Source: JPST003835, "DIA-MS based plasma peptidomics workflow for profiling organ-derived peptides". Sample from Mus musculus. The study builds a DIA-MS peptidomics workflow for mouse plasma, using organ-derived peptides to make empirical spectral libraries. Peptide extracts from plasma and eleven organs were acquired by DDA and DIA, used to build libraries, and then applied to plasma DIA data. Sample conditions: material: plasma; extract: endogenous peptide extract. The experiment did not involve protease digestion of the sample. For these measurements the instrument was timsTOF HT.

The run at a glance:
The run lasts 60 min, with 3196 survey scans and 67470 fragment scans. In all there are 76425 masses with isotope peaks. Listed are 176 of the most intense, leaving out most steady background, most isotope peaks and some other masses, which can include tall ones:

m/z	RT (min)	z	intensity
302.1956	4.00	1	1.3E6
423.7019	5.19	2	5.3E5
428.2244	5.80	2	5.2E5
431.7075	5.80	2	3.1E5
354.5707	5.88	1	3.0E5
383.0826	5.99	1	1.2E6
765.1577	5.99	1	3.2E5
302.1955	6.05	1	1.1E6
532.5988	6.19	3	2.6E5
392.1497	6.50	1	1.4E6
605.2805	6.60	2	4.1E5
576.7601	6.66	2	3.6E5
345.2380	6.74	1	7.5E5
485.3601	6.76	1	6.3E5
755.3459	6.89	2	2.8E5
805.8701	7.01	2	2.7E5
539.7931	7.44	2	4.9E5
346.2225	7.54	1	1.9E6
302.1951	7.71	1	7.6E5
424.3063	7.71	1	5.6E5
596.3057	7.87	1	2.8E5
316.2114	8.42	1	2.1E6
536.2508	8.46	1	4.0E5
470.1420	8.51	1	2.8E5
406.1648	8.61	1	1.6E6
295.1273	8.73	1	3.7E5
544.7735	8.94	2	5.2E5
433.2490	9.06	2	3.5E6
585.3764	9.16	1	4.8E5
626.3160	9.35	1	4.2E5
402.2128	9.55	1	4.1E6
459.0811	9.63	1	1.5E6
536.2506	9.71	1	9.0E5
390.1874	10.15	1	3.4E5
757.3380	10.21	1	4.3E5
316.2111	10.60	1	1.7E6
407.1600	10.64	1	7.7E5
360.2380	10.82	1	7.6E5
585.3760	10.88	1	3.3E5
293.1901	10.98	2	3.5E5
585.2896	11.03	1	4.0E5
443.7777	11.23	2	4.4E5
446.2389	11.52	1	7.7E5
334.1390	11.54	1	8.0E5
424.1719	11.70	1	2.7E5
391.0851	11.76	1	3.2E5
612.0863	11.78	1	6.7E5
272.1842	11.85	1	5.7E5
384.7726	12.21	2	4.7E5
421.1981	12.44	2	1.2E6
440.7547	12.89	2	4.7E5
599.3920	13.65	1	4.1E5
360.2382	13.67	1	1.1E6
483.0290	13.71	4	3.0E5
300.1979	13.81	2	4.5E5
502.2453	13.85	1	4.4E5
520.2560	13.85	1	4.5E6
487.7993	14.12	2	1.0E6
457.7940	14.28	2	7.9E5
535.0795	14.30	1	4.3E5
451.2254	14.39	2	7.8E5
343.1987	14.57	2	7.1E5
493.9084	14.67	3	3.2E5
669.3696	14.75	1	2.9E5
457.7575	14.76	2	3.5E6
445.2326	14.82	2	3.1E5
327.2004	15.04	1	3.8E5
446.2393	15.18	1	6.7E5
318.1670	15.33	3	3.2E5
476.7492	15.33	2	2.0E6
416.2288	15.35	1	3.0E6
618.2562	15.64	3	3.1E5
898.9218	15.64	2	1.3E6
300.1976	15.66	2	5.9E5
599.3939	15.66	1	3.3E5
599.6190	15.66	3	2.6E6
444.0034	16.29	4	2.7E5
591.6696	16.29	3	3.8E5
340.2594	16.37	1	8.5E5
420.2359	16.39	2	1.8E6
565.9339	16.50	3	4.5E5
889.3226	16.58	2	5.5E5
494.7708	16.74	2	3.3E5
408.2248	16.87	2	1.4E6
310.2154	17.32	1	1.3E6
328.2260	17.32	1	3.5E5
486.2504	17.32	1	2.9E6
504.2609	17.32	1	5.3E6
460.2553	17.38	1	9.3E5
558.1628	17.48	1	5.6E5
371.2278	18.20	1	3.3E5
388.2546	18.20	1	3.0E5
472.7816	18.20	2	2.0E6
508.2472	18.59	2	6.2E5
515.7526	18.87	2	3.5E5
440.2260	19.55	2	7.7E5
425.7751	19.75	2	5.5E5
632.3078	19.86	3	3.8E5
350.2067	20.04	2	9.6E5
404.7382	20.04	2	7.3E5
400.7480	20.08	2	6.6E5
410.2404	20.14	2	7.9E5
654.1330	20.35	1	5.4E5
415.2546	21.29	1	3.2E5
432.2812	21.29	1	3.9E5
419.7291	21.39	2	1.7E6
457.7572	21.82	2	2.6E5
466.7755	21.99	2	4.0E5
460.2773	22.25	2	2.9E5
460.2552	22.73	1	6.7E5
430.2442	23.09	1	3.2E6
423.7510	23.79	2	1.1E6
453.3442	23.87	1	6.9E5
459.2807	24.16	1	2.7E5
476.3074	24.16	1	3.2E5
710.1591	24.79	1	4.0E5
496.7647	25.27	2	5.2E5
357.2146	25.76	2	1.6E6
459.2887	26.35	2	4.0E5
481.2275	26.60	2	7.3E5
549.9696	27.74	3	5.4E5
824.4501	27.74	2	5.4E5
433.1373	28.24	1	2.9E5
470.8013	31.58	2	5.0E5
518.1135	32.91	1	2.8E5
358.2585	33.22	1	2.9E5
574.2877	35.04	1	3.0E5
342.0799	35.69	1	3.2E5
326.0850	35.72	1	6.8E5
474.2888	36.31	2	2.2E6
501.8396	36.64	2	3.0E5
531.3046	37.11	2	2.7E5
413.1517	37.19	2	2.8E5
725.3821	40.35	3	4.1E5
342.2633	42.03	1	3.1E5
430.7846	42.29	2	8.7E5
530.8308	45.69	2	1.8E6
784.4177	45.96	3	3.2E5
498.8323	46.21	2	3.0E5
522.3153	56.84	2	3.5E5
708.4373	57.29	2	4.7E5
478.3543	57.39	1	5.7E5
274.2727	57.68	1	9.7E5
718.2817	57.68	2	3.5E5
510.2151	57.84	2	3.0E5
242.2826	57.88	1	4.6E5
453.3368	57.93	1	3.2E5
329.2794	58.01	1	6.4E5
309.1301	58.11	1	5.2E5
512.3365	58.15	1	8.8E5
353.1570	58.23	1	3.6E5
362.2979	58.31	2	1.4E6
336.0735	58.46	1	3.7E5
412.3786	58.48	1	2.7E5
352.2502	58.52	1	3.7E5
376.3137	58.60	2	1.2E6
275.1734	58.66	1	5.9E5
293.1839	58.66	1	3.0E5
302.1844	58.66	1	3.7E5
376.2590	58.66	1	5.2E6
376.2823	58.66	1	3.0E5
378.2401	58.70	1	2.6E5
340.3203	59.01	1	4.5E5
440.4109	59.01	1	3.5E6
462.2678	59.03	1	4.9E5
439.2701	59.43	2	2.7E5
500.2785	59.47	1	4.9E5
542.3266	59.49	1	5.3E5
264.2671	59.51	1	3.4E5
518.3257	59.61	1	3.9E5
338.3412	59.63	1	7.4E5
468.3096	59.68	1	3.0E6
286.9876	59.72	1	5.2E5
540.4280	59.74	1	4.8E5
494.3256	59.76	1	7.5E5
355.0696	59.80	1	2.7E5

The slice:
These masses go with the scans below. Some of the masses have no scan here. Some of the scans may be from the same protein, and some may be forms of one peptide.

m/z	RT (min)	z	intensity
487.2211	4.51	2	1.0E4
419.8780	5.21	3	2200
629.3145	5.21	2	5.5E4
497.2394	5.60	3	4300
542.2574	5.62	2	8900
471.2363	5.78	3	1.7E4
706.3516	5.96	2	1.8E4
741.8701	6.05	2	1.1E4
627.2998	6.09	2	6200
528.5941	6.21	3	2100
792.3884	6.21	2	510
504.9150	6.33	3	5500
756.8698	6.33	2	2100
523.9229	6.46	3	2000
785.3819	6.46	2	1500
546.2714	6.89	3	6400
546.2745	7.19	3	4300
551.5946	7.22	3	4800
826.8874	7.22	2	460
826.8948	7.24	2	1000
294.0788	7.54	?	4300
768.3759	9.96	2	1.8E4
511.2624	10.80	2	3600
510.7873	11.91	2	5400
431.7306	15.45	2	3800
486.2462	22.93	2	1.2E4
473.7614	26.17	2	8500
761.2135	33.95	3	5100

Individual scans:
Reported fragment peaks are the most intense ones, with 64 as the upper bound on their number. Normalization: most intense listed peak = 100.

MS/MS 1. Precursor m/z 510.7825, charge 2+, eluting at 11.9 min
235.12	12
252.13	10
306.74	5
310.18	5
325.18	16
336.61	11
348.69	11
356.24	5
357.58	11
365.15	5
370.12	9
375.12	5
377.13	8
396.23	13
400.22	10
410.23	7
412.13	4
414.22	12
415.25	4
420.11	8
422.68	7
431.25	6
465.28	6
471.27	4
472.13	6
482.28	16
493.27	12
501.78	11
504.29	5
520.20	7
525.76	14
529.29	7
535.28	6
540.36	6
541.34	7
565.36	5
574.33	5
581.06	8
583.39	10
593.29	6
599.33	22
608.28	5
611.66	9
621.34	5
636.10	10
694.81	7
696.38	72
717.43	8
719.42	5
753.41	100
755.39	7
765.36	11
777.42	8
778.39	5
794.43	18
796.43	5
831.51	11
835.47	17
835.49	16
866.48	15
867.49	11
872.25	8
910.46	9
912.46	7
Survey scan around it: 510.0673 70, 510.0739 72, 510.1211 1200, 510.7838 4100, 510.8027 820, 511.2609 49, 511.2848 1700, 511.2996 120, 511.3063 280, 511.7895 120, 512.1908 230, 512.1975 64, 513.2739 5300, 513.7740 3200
Peak identities:
| m/z | ion |
|---|---|
| 400.22 | y4 |
| 471.27 | y5 |
| 599.33 | y7 |
| 696.38 | y8 |
| 348.69 | y8++ |
| 753.41 | y9 |
| 866.48 | y10 |
| 482.28 | y11++ |
| 325.18 | b4 |
| 493.27 | b6 |
| 621.34 | b8 |
| 777.42 | b9 |
| 465.28 | a6 |
| 501.78 | p-H2O++ |
Putative peptide: GPIGPAGARGPA
Certainty: confident, 99%

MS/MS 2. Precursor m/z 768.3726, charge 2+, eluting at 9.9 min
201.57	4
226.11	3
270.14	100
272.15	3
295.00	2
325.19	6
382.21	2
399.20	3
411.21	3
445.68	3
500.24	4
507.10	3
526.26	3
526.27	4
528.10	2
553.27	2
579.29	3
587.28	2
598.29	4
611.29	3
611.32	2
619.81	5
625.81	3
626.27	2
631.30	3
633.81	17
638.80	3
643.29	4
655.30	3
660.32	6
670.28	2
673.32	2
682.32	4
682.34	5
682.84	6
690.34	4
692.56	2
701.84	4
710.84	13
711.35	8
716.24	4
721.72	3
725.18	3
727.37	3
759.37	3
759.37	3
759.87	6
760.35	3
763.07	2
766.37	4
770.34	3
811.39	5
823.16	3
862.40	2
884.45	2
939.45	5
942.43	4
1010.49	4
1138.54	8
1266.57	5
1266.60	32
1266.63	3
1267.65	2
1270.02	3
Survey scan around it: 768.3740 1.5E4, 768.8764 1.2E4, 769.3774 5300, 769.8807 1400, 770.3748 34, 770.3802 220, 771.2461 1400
Peak identities:
| m/z | ion |
|---|---|
| 270.14 | y3 |
| 526.26 | y6 |
| 690.34 | y16++ |
| 325.19 | b4 |
| 382.21 | b5 |
| 682.34 | b8 |
| 811.39 | b9 |
| 939.45 | b11 |
| 1010.49 | b12 |
| 1138.54 | b13 |
| 598.29 | b14++ |
| 1266.60 | b15 |
| 633.81 | b15++ |
| 682.32 | b16++ |
| 710.84 | b17++ |
| 673.32 | b16-H2O++ |
| 701.84 | b17-H2O++ |
| 759.37 | p-H2O++ |
| 759.87 | p-NH3++ |
Putative peptide: VGPAGKDGEAGAQGAPGP
Certainty: confident, 99%

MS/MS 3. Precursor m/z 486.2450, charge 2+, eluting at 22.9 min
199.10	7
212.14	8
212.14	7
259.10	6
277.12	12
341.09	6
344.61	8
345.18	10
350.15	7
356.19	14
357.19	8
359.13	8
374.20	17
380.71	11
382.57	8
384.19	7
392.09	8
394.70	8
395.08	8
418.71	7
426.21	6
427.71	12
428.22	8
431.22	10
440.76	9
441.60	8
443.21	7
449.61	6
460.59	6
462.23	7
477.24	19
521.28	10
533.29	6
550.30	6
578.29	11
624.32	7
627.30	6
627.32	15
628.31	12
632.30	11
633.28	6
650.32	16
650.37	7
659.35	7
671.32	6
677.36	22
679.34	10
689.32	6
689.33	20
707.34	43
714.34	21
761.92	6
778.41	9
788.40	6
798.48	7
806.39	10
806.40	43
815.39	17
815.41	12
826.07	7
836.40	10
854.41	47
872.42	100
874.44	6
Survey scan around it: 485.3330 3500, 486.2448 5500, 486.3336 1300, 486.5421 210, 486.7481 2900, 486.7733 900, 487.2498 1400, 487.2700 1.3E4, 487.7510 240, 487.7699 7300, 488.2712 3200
Peak identities:
| m/z | ion |
|---|---|
| 627.32 | y5 |
| 714.34 | y6 |
| 815.39 | y7 |
| 872.42 | y8 |
| 345.18 | b4 |
| 677.36 | b7 |
| 806.40 | b8 |
| 277.12 | y2-H2O |
| 854.41 | y8-H2O |
| 427.71 | y8-H2O++ |
| 659.35 | b7-H2O |
| 788.40 | b8-H2O |
| 394.70 | b8-H2O++ |
| 778.41 | a8 |
| 477.24 | p-H2O++ |
| 374.20 | int(GTSK) |
Putative peptide: VGTSKGFEF
Certainty: confident, 99%

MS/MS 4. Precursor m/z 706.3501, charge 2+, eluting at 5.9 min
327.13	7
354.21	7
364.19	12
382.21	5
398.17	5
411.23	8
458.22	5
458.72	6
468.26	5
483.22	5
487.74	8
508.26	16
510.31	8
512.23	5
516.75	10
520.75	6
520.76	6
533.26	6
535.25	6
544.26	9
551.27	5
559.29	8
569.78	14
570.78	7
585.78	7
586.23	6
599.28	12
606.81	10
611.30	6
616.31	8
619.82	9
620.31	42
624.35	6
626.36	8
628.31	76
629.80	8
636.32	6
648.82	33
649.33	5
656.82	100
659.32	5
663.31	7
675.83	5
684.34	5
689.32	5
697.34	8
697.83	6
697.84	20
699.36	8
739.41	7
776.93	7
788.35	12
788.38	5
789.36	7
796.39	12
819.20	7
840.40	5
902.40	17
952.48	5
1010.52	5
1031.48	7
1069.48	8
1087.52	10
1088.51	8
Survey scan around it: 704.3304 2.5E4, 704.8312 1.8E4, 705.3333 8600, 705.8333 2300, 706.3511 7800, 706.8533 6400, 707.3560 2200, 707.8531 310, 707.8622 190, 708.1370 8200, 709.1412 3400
Peak identities:
| m/z | ion |
|---|---|
| 616.31 | y6 |
| 788.35 | y8 |
| 902.40 | y9 |
| 1087.52 | y11 |
| 544.26 | y11++ |
| 628.31 | y13++ |
| 656.82 | y14++ |
| 382.21 | b5 |
| 510.31 | b6 |
| 624.35 | b7 |
| 796.39 | b9 |
| 952.48 | b10 |
| 569.78 | b12++ |
| 620.31 | b13++ |
| 648.82 | b14++ |
| 599.28 | y6-NH3 |
| 1069.48 | y11-H2O |
| 535.25 | y11-H2O++ |
| 570.78 | y12-H2O++ |
| 364.19 | b5-H2O |
| 611.30 | b13-H2O++ |
| 697.34 | p-H2O++ |
| 697.84 | p-NH3++ |
| 468.26 | int(PAGKN) |
Putative peptide: VGPAGKNGDRGETGP
Certainty: confident, 99%

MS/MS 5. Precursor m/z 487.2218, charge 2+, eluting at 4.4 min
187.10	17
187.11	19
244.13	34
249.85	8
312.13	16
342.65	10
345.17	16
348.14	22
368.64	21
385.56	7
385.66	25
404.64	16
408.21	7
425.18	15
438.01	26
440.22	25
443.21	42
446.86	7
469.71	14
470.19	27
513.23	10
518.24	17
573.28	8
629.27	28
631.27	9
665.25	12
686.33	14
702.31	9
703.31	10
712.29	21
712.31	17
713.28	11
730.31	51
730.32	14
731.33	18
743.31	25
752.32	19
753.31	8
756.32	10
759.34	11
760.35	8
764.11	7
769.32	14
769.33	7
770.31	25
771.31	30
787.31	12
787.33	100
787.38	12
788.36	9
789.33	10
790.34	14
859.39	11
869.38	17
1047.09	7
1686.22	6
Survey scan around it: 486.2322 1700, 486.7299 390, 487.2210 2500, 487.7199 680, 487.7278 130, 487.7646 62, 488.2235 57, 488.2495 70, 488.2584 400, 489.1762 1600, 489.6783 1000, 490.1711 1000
Peak identities:
| m/z | ion |
|---|---|
| 187.10 | y2 |
| 244.13 | y3 |
| 345.17 | y4 |
| 859.39 | y9 |
| 443.21 | b4 |
| 629.27 | b6 |
| 730.31 | b7 |
| 787.33 | b8 |
| 513.23 | y6-H2O |
| 425.18 | b4-H2O |
| 712.31 | b7-H2O |
| 713.28 | b7-NH3 |
| 769.32 | b8-H2O |
| 770.31 | b8-NH3 |
| 385.66 | b8-NH3++ |
| 702.31 | a7 |
| 759.34 | a8 |
Putative peptide: NGDRGETGPA
Certainty: confident, 99%

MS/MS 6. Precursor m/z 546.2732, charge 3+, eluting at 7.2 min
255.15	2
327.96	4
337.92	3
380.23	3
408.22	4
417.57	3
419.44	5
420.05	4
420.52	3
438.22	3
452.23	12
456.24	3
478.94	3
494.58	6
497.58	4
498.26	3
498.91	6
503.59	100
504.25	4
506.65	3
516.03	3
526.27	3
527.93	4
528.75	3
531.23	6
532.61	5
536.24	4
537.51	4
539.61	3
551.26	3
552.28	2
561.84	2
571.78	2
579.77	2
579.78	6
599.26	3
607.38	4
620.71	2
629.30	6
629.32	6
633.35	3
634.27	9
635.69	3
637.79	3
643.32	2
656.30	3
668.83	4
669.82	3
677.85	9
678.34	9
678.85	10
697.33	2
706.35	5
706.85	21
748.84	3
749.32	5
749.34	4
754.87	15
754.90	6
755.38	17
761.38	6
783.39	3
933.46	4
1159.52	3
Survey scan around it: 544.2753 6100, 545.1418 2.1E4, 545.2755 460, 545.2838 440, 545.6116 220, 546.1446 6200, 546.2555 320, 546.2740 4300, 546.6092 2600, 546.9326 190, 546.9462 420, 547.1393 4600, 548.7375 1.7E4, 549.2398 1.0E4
Peak identities:
| m/z | ion |
|---|---|
| 634.27 | y6 |
| 551.26 | y11++ |
| 579.77 | y12++ |
| 629.32 | y13++ |
| 677.85 | y14++ |
| 706.35 | y15++ |
| 754.87 | y16++ |
| 503.59 | y16+++ |
| 633.35 | b8 |
| 668.83 | y14-H2O++ |
| 579.78 | b14-NH3++ |
Putative peptide: GAPGPVGPAGKNGDRGET
Certainty: fairly confident, 90%

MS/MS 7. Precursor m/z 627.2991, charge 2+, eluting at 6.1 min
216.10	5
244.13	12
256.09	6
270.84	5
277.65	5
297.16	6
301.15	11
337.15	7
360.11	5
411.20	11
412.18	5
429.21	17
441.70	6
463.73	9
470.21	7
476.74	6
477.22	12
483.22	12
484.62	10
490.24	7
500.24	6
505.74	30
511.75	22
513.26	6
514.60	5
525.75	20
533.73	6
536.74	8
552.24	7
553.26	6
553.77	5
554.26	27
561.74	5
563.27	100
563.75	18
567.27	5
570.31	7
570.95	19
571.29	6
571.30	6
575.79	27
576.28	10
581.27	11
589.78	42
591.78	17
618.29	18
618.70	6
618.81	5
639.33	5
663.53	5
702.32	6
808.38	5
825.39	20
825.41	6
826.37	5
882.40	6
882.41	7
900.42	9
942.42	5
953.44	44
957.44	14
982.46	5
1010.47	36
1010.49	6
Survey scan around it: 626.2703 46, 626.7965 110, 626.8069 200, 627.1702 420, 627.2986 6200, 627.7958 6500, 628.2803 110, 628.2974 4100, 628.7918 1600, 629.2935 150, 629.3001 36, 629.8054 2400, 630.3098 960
Peak identities:
| m/z | ion |
|---|---|
| 244.13 | y3 |
| 301.15 | y4 |
| 429.21 | y5 |
| 900.42 | y9 |
| 957.44 | y10 |
| 563.27 | y12++ |
| 591.78 | y13++ |
| 297.16 | b4 |
| 483.22 | b6 |
| 639.33 | b7 |
| 825.39 | b9 |
| 953.44 | b10 |
| 477.22 | b10++ |
| 1010.47 | b11 |
| 505.74 | b11++ |
| 554.26 | b12++ |
| 589.78 | b13++ |
| 412.18 | y5-NH3 |
| 882.40 | y9-H2O |
| 441.70 | y9-H2O++ |
| 470.21 | y10-H2O++ |
| 581.27 | b13-NH3++ |
| 618.29 | p-H2O++ |
Putative peptide: AGPAGERGEQGPAG
Certainty: confident, 99%

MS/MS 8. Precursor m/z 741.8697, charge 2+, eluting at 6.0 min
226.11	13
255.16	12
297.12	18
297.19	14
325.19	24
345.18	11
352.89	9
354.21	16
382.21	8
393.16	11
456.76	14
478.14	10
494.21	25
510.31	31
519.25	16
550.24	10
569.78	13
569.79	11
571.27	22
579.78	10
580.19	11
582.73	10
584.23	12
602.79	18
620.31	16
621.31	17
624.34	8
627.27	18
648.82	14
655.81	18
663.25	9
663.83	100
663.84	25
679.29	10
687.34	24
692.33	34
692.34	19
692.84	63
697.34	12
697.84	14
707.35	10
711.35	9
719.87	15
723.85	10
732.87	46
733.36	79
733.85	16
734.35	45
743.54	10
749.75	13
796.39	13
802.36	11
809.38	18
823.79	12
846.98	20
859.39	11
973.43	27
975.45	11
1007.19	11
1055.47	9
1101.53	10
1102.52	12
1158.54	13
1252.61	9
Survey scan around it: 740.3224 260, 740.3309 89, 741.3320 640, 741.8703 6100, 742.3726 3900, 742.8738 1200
Relative to scan 4, the neutral mass is about 71.04 Da heavier. The peaks in common include scan 4's b5, b6, b7, b9, b12++, b13++ and b14++. Moved by the same mass, divided by the ion's charge: scan 4's y6 to 687.34 (y7 here), y8 to 859.39 (y9 here), y9 to 973.43 (y10 here), y11 to 1158.54 (y12 here), y11++ to 579.78 (y12++ here).
Peak identities:
| m/z | ion |
|---|---|
| 345.18 | y4 |
| 687.34 | y7 |
| 802.36 | y8 |
| 859.39 | y9 |
| 973.43 | y10 |
| 1101.53 | y11 |
| 1158.54 | y12 |
| 579.78 | y12++ |
| 663.83 | y14++ |
| 692.34 | y15++ |
| 325.19 | b4 |
| 382.21 | b5 |
| 510.31 | b6 |
| 624.34 | b7 |
| 796.39 | b9 |
| 569.78 | b12++ |
| 620.31 | b13++ |
| 648.82 | b14++ |
| 697.34 | b15++ |
| 571.27 | y12-NH3++ |
| 297.19 | a4 |
| 354.21 | a5 |
| 732.87 | p-H2O++ |
| 733.36 | p-NH3++ |
| 697.84 | b15++ iso1 |
Putative peptide: VGPAGKNGDRGETGPA
Certainty: confident, 99%

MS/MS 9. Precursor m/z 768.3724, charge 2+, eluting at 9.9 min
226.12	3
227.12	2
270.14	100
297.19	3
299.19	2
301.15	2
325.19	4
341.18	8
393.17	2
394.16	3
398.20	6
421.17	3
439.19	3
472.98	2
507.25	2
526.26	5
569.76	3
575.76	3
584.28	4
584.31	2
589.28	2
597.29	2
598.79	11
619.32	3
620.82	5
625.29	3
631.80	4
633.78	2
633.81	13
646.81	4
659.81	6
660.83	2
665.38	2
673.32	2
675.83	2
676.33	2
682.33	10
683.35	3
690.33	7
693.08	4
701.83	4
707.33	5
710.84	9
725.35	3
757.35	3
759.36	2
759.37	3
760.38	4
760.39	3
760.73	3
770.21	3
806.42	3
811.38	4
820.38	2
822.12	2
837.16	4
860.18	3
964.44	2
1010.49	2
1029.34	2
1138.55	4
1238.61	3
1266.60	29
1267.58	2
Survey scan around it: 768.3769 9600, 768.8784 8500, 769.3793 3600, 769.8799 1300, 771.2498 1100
The same precursor as scan 2 and at about the same time. Recurring here: that scan's b13, b15, b15++, b16++, b17++, y3, y6 and y16++.
Peak identities:
| m/z | ion |
|---|---|
| 270.14 | y3 |
| 341.18 | y4 |
| 398.20 | y5 |
| 526.26 | y6 |
| 597.29 | y7 |
| 725.35 | y9 |
| 690.33 | y16++ |
| 325.19 | b4 |
| 811.38 | b9 |
| 1010.49 | b12 |
| 1138.55 | b13 |
| 1266.60 | b15 |
| 633.81 | b15++ |
| 682.33 | b16++ |
| 710.84 | b17++ |
| 589.28 | b14-H2O++ |
| 625.29 | b15-NH3++ |
| 673.32 | b16-H2O++ |
| 701.83 | b17-H2O++ |
| 297.19 | a4 |
| 1238.61 | a15 |
| 759.37 | p-H2O++ |
| 226.12 | int(GPA) |
Putative peptide: VGPAGKDGEAGAQGAPGP
Certainty: confident, 99%

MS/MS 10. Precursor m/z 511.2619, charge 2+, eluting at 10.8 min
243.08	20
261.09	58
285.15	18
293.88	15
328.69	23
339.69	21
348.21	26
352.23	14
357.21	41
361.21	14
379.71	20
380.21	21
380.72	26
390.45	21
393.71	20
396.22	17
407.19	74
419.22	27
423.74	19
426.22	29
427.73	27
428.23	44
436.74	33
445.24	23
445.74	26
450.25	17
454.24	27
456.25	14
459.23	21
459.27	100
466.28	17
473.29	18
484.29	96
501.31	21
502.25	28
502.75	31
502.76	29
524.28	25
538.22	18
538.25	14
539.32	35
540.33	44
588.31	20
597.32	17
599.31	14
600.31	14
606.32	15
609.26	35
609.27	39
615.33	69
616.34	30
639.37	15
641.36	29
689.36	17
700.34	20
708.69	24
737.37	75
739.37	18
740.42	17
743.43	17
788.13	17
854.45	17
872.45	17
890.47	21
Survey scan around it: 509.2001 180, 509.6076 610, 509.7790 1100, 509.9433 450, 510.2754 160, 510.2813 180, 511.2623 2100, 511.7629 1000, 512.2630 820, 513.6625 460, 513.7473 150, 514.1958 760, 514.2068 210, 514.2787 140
Peak identities:
| m/z | ion |
|---|---|
| 407.19 | y3 |
| 609.27 | y5 |
| 737.37 | y6 |
| 454.24 | y8++ |
| 285.15 | b3 |
| 484.29 | b5 |
| 615.33 | b6 |
| 743.43 | b7 |
| 872.45 | b8 |
| 436.74 | b8++ |
| 261.09 | y2-H2O |
| 445.24 | y8-H2O++ |
| 396.22 | b4-NH3 |
| 466.28 | b5-H2O |
| 597.32 | b6-H2O |
| 854.45 | b8-H2O |
| 427.73 | b8-H2O++ |
| 428.23 | b8-NH3++ |
| 502.25 | p-H2O++ |
| 502.75 | p-NH3++ |
| 459.27 | int(KAMK) |
| 445.74 | y8-H2O++ iso1 |
Putative peptide: NGLKAMKEM
Certainty: confident, 99%

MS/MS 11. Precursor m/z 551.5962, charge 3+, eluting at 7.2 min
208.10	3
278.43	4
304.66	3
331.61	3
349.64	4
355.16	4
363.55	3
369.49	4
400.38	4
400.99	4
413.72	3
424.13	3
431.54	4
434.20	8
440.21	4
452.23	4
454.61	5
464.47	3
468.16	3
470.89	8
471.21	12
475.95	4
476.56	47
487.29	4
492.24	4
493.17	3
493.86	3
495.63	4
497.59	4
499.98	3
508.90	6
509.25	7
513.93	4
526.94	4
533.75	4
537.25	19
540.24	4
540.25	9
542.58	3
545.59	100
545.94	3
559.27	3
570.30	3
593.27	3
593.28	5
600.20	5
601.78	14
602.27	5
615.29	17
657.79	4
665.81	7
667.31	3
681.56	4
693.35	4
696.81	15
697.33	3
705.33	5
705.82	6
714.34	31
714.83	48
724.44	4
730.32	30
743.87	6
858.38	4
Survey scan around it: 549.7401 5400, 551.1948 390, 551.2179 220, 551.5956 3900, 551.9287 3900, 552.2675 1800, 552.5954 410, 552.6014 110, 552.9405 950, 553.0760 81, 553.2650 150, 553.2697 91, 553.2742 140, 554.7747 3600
Peak identities:
| m/z | ion |
|---|---|
| 615.29 | y5 |
| 730.32 | y6 |
| 858.38 | y7 |
| 537.25 | y9++ |
| 601.78 | y10++ |
| 665.81 | y11++ |
| 714.34 | y12++ |
| 476.56 | y12+++ |
| 593.27 | y10-NH3++ |
| 705.33 | y12-H2O++ |
| 705.82 | y12-NH3++ |
| 434.20 | b4-NH3 |
| 545.59 | p-H2O+++ |
| 355.16 | int(PQE) |
| 714.83 | y12++ iso1 |
Putative peptide: QPPQEKSQDGGRYY
Certainty: confident, 99%

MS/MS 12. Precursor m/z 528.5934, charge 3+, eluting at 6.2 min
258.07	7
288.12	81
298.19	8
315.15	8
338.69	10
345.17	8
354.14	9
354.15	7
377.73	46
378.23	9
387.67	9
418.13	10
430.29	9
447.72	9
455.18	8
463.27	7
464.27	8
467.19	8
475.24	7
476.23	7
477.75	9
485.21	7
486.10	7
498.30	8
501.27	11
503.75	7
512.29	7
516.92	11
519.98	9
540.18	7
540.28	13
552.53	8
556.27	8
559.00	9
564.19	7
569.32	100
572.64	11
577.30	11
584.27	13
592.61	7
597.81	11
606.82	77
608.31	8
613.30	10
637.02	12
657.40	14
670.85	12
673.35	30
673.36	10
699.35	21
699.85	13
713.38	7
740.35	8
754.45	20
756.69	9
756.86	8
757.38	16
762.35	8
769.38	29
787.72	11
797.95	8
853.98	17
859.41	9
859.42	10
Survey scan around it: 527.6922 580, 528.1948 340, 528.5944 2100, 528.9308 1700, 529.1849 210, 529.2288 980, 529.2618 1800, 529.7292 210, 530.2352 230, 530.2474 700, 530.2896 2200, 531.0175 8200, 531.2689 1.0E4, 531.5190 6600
Peak identities:
| m/z | ion |
|---|---|
| 673.35 | y7 |
| 859.42 | y9 |
| 606.82 | y13++ |
| 670.85 | y14++ |
| 699.35 | y15++ |
| 756.86 | y16++ |
| 501.27 | y5-H2O |
| 597.81 | y13-H2O++ |
| 354.14 | b4-H2O |
| 540.28 | int(PGAKGE) |
Putative peptide: ADGQPGAKGEPGDTGVK
Certainty: fairly confident, 90%

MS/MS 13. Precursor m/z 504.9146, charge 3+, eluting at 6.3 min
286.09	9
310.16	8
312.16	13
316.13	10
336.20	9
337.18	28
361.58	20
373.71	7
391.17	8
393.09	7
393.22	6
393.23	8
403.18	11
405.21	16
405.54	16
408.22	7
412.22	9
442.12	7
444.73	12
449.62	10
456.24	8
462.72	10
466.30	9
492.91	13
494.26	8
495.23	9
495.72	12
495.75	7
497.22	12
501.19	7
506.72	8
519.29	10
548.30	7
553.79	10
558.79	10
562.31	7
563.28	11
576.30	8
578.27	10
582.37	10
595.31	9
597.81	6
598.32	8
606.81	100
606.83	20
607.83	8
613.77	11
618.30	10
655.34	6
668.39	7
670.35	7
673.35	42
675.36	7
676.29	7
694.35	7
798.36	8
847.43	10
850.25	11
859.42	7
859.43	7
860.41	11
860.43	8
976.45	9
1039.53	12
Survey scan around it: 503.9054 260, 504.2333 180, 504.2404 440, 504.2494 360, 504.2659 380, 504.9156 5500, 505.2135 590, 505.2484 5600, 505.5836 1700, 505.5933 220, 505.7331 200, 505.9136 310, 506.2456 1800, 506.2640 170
Relative to scan 12, this peptide measures about 71.04 Da lighter. The peaks in common include that scan's y7, y9 and y13++.
Peak identities:
| m/z | ion |
|---|---|
| 519.29 | y5 |
| 576.30 | y6 |
| 673.35 | y7 |
| 337.18 | y7++ |
| 859.42 | y9 |
| 494.26 | y10++ |
| 606.81 | y13++ |
| 655.34 | y7-H2O |
| 597.81 | y13-H2O++ |
| 976.45 | b11-H2O |
Putative peptide: DGQPGAKGEPGDTGVK
Certainty: fairly confident, 90%

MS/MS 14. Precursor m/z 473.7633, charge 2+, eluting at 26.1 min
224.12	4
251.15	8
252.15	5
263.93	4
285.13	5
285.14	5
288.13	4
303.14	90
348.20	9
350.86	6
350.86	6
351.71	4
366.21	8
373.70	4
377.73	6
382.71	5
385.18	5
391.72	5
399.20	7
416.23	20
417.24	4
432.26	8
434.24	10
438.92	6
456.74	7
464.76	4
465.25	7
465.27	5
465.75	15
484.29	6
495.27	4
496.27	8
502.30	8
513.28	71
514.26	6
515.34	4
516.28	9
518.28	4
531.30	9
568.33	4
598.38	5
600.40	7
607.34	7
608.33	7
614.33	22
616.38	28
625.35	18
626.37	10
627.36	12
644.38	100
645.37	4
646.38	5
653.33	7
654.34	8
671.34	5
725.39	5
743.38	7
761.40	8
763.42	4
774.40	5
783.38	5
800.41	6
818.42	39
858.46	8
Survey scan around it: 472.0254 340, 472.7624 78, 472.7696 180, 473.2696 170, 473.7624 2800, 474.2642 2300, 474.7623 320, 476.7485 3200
Peak identities:
| m/z | ion |
|---|---|
| 303.14 | y2 |
| 416.23 | y3 |
| 513.28 | y4 |
| 614.33 | y5 |
| 761.40 | y6 |
| 818.42 | y7 |
| 434.24 | b4 |
| 531.30 | b5 |
| 644.38 | b6 |
| 285.13 | y2-H2O |
| 495.27 | y4-H2O |
| 743.38 | y6-H2O |
| 800.41 | y7-H2O |
| 514.26 | b5-NH3 |
| 626.37 | b6-H2O |
| 627.36 | b6-NH3 |
| 763.42 | b7-H2O |
| 382.71 | b7-NH3++ |
| 616.38 | a6 |
| 464.76 | p-H2O++ |
| 465.25 | p-NH3++ |
| 348.20 | int(PLH) |
Putative peptide: KGFTPLHF
Certainty: confident, 99%

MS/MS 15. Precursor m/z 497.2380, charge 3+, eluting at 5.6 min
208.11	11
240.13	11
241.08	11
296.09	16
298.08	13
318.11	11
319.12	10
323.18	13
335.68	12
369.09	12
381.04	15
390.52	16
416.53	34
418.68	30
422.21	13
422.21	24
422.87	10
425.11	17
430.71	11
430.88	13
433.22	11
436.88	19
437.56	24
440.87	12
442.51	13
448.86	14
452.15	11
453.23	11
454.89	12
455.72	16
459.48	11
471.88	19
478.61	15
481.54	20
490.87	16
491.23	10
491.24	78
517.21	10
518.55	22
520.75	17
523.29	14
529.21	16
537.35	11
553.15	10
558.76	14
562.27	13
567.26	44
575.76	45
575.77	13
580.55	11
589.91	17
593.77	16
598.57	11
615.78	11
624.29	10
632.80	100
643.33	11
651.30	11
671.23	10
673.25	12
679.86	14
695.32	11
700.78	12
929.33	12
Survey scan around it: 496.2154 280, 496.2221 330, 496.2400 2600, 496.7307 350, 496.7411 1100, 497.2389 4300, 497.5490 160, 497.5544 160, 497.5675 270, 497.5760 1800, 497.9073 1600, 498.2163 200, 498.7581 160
Against scan 11, the neutral mass is about 163.07 Da lighter. Shifted by that mass, divided by the ion's charge: scan 11's y6 to 567.26 (y5 here), y9++ to 455.72 (y8++ here), y12++ to 632.80 (y11++ here), y12+++ to 422.21 (y11+++ here).
Peak identities:
| m/z | ion |
|---|---|
| 567.26 | y5 |
| 695.32 | y6 |
| 455.72 | y8++ |
| 632.80 | y11++ |
| 422.21 | y11+++ |
| 323.18 | b3 |
| 575.76 | y10-NH3++ |
| 624.29 | y11-NH3++ |
| 208.11 | b2-H2O |
| 433.22 | b4-H2O |
| 562.27 | b5-H2O |
| 453.23 | b8-H2O++ |
| 491.24 | p-H2O+++ |
Putative peptide: QPPQEKSQDGGRY
Certainty: fairly confident, 90%

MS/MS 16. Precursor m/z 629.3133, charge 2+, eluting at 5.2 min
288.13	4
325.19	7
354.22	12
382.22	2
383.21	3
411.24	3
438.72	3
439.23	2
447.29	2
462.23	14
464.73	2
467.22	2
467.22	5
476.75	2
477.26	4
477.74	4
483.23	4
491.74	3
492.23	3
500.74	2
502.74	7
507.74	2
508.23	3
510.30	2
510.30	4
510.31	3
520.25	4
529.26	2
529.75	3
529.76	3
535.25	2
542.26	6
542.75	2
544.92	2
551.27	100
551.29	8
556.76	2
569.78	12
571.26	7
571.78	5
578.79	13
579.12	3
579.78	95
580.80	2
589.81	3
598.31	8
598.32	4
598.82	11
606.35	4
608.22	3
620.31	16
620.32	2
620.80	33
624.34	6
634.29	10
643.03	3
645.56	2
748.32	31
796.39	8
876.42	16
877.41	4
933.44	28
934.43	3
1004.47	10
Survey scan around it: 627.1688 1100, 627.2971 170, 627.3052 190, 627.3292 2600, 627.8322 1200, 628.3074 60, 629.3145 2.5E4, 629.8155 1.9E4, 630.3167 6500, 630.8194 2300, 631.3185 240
Compared with scan 4, the neutral mass is about 154.07 Da lighter. Shared peaks include scan 4's b5, b6, b7, b9 and b12++. Moved by the same mass, divided by the ion's charge: scan 4's y6 to 462.23 (y4 here), y9 to 748.32 (y7 here), y11 to 933.44 (y9 here), y11++ to 467.22 (y9++ here), y13++ to 551.27 (y11++ here).
Peak identities:
| m/z | ion |
|---|---|
| 462.23 | y4 |
| 634.29 | y6 |
| 748.32 | y7 |
| 876.42 | y8 |
| 438.72 | y8++ |
| 933.44 | y9 |
| 467.22 | y9++ |
| 1004.47 | y10 |
| 502.74 | y10++ |
| 551.27 | y11++ |
| 579.78 | y12++ |
| 325.19 | b4 |
| 382.22 | b5 |
| 510.30 | b6 |
| 624.34 | b7 |
| 796.39 | b9 |
| 476.75 | b10++ |
| 569.78 | b12++ |
| 542.26 | y11-H2O++ |
| 542.75 | y11-NH3++ |
| 571.26 | y12-NH3++ |
| 354.22 | a5 |
| 620.31 | p-H2O++ |
| 620.80 | p-NH3++ |
Putative peptide: VGPAGKNGDRGET
Certainty: confident, 99%

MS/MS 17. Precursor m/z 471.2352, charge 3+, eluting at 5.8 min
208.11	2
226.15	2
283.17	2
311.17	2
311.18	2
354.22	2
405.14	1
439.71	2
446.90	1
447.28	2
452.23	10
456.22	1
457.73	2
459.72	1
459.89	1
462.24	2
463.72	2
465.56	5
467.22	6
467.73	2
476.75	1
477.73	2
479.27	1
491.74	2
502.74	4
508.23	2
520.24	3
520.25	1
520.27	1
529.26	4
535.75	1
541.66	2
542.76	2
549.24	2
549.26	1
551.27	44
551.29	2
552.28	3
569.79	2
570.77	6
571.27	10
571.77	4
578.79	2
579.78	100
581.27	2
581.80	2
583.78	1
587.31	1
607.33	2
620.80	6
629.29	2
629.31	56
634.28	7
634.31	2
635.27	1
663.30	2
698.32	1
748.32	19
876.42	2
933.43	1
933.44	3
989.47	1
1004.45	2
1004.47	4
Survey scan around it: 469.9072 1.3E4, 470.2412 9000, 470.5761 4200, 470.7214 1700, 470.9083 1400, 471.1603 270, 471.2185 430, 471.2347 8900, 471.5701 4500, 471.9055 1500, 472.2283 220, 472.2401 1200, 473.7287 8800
Relative to scan 16, this peptide measures about 154.07 Da heavier. Recurring here: scan 16's y7, y8, y9, y9++, y10, y10++, y11++ and y12++. Moved by the same mass: scan 16's b4 to 479.27 (b6 here).
Peak identities:
| m/z | ion |
|---|---|
| 462.24 | y4 |
| 634.28 | y6 |
| 748.32 | y7 |
| 876.42 | y8 |
| 933.43 | y9 |
| 467.22 | y9++ |
| 1004.47 | y10 |
| 502.74 | y10++ |
| 551.27 | y11++ |
| 579.78 | y12++ |
| 629.31 | y13++ |
| 452.23 | y14+++ |
| 311.17 | b4 |
| 479.27 | b6 |
| 542.76 | y11-NH3++ |
| 570.77 | y12-H2O++ |
| 571.27 | y12-NH3++ |
| 620.80 | y13-NH3++ |
| 933.44 | b11-NH3 |
| 226.15 | a3 |
| 465.56 | p-NH3+++ |
| 354.22 | int(PAGK) |
Putative peptide: GPVGPAGKNGDRGET
Certainty: confident, 99%

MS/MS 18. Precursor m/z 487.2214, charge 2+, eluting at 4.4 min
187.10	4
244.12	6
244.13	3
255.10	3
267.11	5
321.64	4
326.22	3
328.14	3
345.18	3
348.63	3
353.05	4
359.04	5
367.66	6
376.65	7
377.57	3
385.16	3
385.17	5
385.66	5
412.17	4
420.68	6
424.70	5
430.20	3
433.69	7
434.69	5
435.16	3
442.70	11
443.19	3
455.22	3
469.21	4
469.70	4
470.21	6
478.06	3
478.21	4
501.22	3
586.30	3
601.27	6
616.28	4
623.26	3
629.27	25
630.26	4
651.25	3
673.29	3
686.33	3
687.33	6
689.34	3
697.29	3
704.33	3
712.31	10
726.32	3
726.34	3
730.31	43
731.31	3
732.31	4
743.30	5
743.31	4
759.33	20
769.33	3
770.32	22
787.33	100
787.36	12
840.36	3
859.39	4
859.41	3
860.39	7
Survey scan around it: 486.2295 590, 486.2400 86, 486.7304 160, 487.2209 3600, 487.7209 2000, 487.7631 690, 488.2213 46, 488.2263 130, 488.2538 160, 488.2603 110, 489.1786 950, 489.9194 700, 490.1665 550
Same precursor as scan 5 and at about the same time. The peaks in common include scan 5's b6, b7, b8, y2, y3, y4 and y9.
Peak identities:
| m/z | ion |
|---|---|
| 187.10 | y2 |
| 244.13 | y3 |
| 345.18 | y4 |
| 687.33 | y7 |
| 859.39 | y9 |
| 430.20 | y9++ |
| 629.27 | b6 |
| 730.31 | b7 |
| 787.33 | b8 |
| 442.70 | b9++ |
| 712.31 | b7-H2O |
| 769.33 | b8-H2O |
| 770.32 | b8-NH3 |
| 385.16 | b8-H2O++ |
| 385.66 | b8-NH3++ |
| 433.69 | b9-H2O++ |
| 601.27 | a6 |
| 759.33 | a8 |
| 478.21 | p-H2O++ |
| 385.17 | int(ETGP) |
Putative peptide: NGDRGETGPA
Certainty: confident, 99%

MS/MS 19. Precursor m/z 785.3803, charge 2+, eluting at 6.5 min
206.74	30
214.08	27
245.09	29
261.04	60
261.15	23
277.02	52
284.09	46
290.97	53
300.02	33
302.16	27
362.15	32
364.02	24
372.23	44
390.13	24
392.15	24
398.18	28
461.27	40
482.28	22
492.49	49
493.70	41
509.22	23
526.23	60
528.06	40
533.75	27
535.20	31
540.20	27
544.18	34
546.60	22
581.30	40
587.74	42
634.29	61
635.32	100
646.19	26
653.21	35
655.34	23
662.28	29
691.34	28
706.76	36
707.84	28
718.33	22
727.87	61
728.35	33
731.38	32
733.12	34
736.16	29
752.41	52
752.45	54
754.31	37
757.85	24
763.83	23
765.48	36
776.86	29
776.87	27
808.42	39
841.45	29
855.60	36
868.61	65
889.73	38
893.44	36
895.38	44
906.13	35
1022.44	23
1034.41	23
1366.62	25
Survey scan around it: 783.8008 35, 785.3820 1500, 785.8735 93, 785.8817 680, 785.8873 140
Peak identities:
| m/z | ion |
|---|---|
| 461.27 | y5 |
| 635.32 | y14++ |
| 727.87 | y16++ |
| 526.23 | b6 |
| 1366.62 | b15 |
| 284.09 | b3-NH3 |
| 776.87 | p-NH3++ |
Putative peptide: DGQPGAKGEPGDTGVKG
Certainty: fairly confident, 90%

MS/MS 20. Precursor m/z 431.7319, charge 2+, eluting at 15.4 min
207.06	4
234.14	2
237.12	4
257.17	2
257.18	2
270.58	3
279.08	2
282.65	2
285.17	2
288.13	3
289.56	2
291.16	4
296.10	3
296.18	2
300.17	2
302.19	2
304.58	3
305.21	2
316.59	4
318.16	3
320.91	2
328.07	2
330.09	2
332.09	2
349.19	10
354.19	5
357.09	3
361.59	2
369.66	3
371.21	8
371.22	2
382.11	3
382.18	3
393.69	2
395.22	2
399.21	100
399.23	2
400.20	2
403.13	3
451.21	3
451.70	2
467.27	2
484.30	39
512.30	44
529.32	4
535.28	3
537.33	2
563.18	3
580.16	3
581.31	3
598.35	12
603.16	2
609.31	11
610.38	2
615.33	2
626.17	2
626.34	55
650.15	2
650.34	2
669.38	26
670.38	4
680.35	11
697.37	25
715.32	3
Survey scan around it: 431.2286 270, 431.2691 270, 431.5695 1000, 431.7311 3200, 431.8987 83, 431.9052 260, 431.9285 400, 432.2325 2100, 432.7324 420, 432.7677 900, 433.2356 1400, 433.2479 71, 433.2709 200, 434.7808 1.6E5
Peak identities:
| m/z | ion |
|---|---|
| 285.17 | b3 |
| 399.21 | b4 |
| 512.30 | b5 |
| 626.34 | b6 |
| 697.37 | b7 |
| 349.19 | b7++ |
| 382.18 | b4-NH3 |
| 609.31 | b6-NH3 |
| 680.35 | b7-NH3 |
| 257.17 | a3 |
| 371.21 | a4 |
| 484.30 | a5 |
| 669.38 | a7 |
Putative peptide: RGANINAF
Certainty: fairly confident, 95%

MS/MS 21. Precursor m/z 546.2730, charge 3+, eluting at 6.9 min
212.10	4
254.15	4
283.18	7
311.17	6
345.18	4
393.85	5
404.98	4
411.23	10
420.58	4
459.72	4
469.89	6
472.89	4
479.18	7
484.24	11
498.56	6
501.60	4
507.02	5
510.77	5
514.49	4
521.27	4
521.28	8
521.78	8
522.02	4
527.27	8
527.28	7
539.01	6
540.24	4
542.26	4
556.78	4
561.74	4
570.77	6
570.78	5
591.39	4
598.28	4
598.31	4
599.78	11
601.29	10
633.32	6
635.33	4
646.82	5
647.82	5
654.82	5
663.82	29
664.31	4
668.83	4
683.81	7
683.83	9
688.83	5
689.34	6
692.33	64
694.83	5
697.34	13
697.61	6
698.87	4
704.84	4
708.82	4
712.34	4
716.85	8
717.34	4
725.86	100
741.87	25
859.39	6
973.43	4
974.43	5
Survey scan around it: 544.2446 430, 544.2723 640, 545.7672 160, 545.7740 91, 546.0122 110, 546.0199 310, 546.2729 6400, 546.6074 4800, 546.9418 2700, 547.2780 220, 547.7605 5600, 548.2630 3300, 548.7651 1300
Relative to scan 8, this peptide measures about 154.07 Da heavier. Recurring here: that scan's y4, y9, y10, y14++ and y15++. Moved by the same mass, divided by the ion's charge: that scan's b12++ to 646.82 (b14++ here), b13++ to 697.34 (b15++ here), b14++ to 725.86 (b16++ here).
Peak identities:
| m/z | ion |
|---|---|
| 345.18 | y4 |
| 859.39 | y9 |
| 973.43 | y10 |
| 663.82 | y14++ |
| 692.33 | y15++ |
| 741.87 | y16++ |
| 527.27 | y17+++ |
| 254.15 | b3 |
| 311.17 | b4 |
| 646.82 | b14++ |
| 697.34 | b15++ |
| 725.86 | b16++ |
| 542.26 | y11-H2O++ |
| 570.77 | y12-H2O++ |
| 654.82 | y14-H2O++ |
| 683.81 | y15-NH3++ |
| 688.83 | b15-NH3++ |
| 716.85 | b16-H2O++ |
| 717.34 | b16-NH3++ |
| 283.18 | a4 |
Putative peptide: GPVGPAGKNGDRGETGPA
Certainty: fairly confident, 90%

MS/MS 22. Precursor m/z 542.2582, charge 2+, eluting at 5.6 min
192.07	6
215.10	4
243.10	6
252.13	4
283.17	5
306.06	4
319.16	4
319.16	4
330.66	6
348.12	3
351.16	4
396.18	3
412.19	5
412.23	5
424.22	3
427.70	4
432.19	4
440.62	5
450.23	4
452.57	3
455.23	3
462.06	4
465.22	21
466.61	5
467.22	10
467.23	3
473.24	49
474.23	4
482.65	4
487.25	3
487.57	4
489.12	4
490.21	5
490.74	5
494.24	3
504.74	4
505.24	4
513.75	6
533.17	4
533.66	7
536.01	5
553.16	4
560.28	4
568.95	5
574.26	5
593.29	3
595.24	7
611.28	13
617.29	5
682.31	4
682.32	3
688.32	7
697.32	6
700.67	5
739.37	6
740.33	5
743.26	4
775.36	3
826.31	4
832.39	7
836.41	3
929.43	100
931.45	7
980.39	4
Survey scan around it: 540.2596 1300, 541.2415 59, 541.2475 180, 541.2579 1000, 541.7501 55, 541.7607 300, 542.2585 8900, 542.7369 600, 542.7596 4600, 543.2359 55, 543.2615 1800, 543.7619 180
Peak identities:
| m/z | ion |
|---|---|
| 319.16 | y3 |
| 473.24 | y5 |
| 617.29 | y7 |
| 688.32 | y8 |
| 775.36 | y9 |
| 832.39 | y10 |
| 929.43 | y11 |
| 465.22 | y11++ |
| 513.75 | y12++ |
| 252.13 | b3 |
| 396.18 | b5 |
| 467.22 | b6 |
| 611.28 | b8 |
| 504.74 | b12++ |
| 455.23 | y5-H2O |
| 505.24 | y12-NH3++ |
| 283.17 | int(PGK) |
Putative peptide: GPPGSAGSPGKDG
Certainty: confident, 99%

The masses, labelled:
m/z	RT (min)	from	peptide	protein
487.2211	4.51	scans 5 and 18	NGDRGETGPA	Col1a1
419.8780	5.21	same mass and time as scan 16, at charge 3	VGPAGKNGDRGET	Col1a1
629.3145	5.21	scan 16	VGPAGKNGDRGET	Col1a1
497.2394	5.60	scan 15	QPPQEKSQDGGRY	Col1a1
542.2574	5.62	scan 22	GPPGSAGSPGKDG	Col1a1
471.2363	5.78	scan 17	GPVGPAGKNGDRGET	Col1a1
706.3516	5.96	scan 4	VGPAGKNGDRGETGP	Col1a1
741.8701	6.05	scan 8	VGPAGKNGDRGETGPA	Col1a1
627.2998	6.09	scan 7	AGPAGERGEQGPAG	Col1a1
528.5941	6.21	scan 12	ADGQPGAKGEPGDTGVK	Col1a1
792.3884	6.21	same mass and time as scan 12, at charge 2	ADGQPGAKGEPGDTGVK	Col1a1
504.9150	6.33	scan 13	DGQPGAKGEPGDTGVK	Col1a1
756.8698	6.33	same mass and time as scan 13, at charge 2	DGQPGAKGEPGDTGVK	Col1a1
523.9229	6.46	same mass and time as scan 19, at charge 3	DGQPGAKGEPGDTGVKG	Col1a1
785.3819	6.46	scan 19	DGQPGAKGEPGDTGVKG	Col1a1
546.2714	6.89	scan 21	GPVGPAGKNGDRGETGPA	Col1a1
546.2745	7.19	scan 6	GAPGPVGPAGKNGDRGET	Col1a1
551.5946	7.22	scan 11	QPPQEKSQDGGRYY	Col1a1
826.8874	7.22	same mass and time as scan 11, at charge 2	QPPQEKSQDGGRYY	Col1a1
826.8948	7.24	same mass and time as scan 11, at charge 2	QPPQEKSQDGGRYY	Col1a1
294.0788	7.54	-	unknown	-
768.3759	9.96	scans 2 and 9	VGPAGKDGEAGAQGAPGP	Col1a1
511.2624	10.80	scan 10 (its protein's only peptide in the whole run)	NGLKAMKEM	Cyp2d9 (rests on one peptide)
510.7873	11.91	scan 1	GPIGPAGARGPA	Col1a1
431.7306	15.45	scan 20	RGANINAF	Ankrd28
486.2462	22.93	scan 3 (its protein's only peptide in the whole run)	VGTSKGFEF	Son (rests on one peptide)
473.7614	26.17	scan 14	KGFTPLHF	Ankrd28
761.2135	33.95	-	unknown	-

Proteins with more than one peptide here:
- Scans 1, 2, 4, 5, 6, 7, 8, 9, 11, 12, 13, 15, 16, 17, 18, 19, 21 and 22: 16 peptides of Collagen alpha-1(I) chain (Col1a1, P11087). These scans cover residues 596-627, 808-825, 1041-1061, 1065-1076, 1131-1143 and 1192-1205 of its 1453 residues.
- Scans 14 and 20: 2 peptides of Serine/threonine-protein phosphatase 6 regulatory ankyrin repeat subunit A (Ankrd28, Q505D1). These scans cover residues 162-169 and 271-278 of its 1053 residues.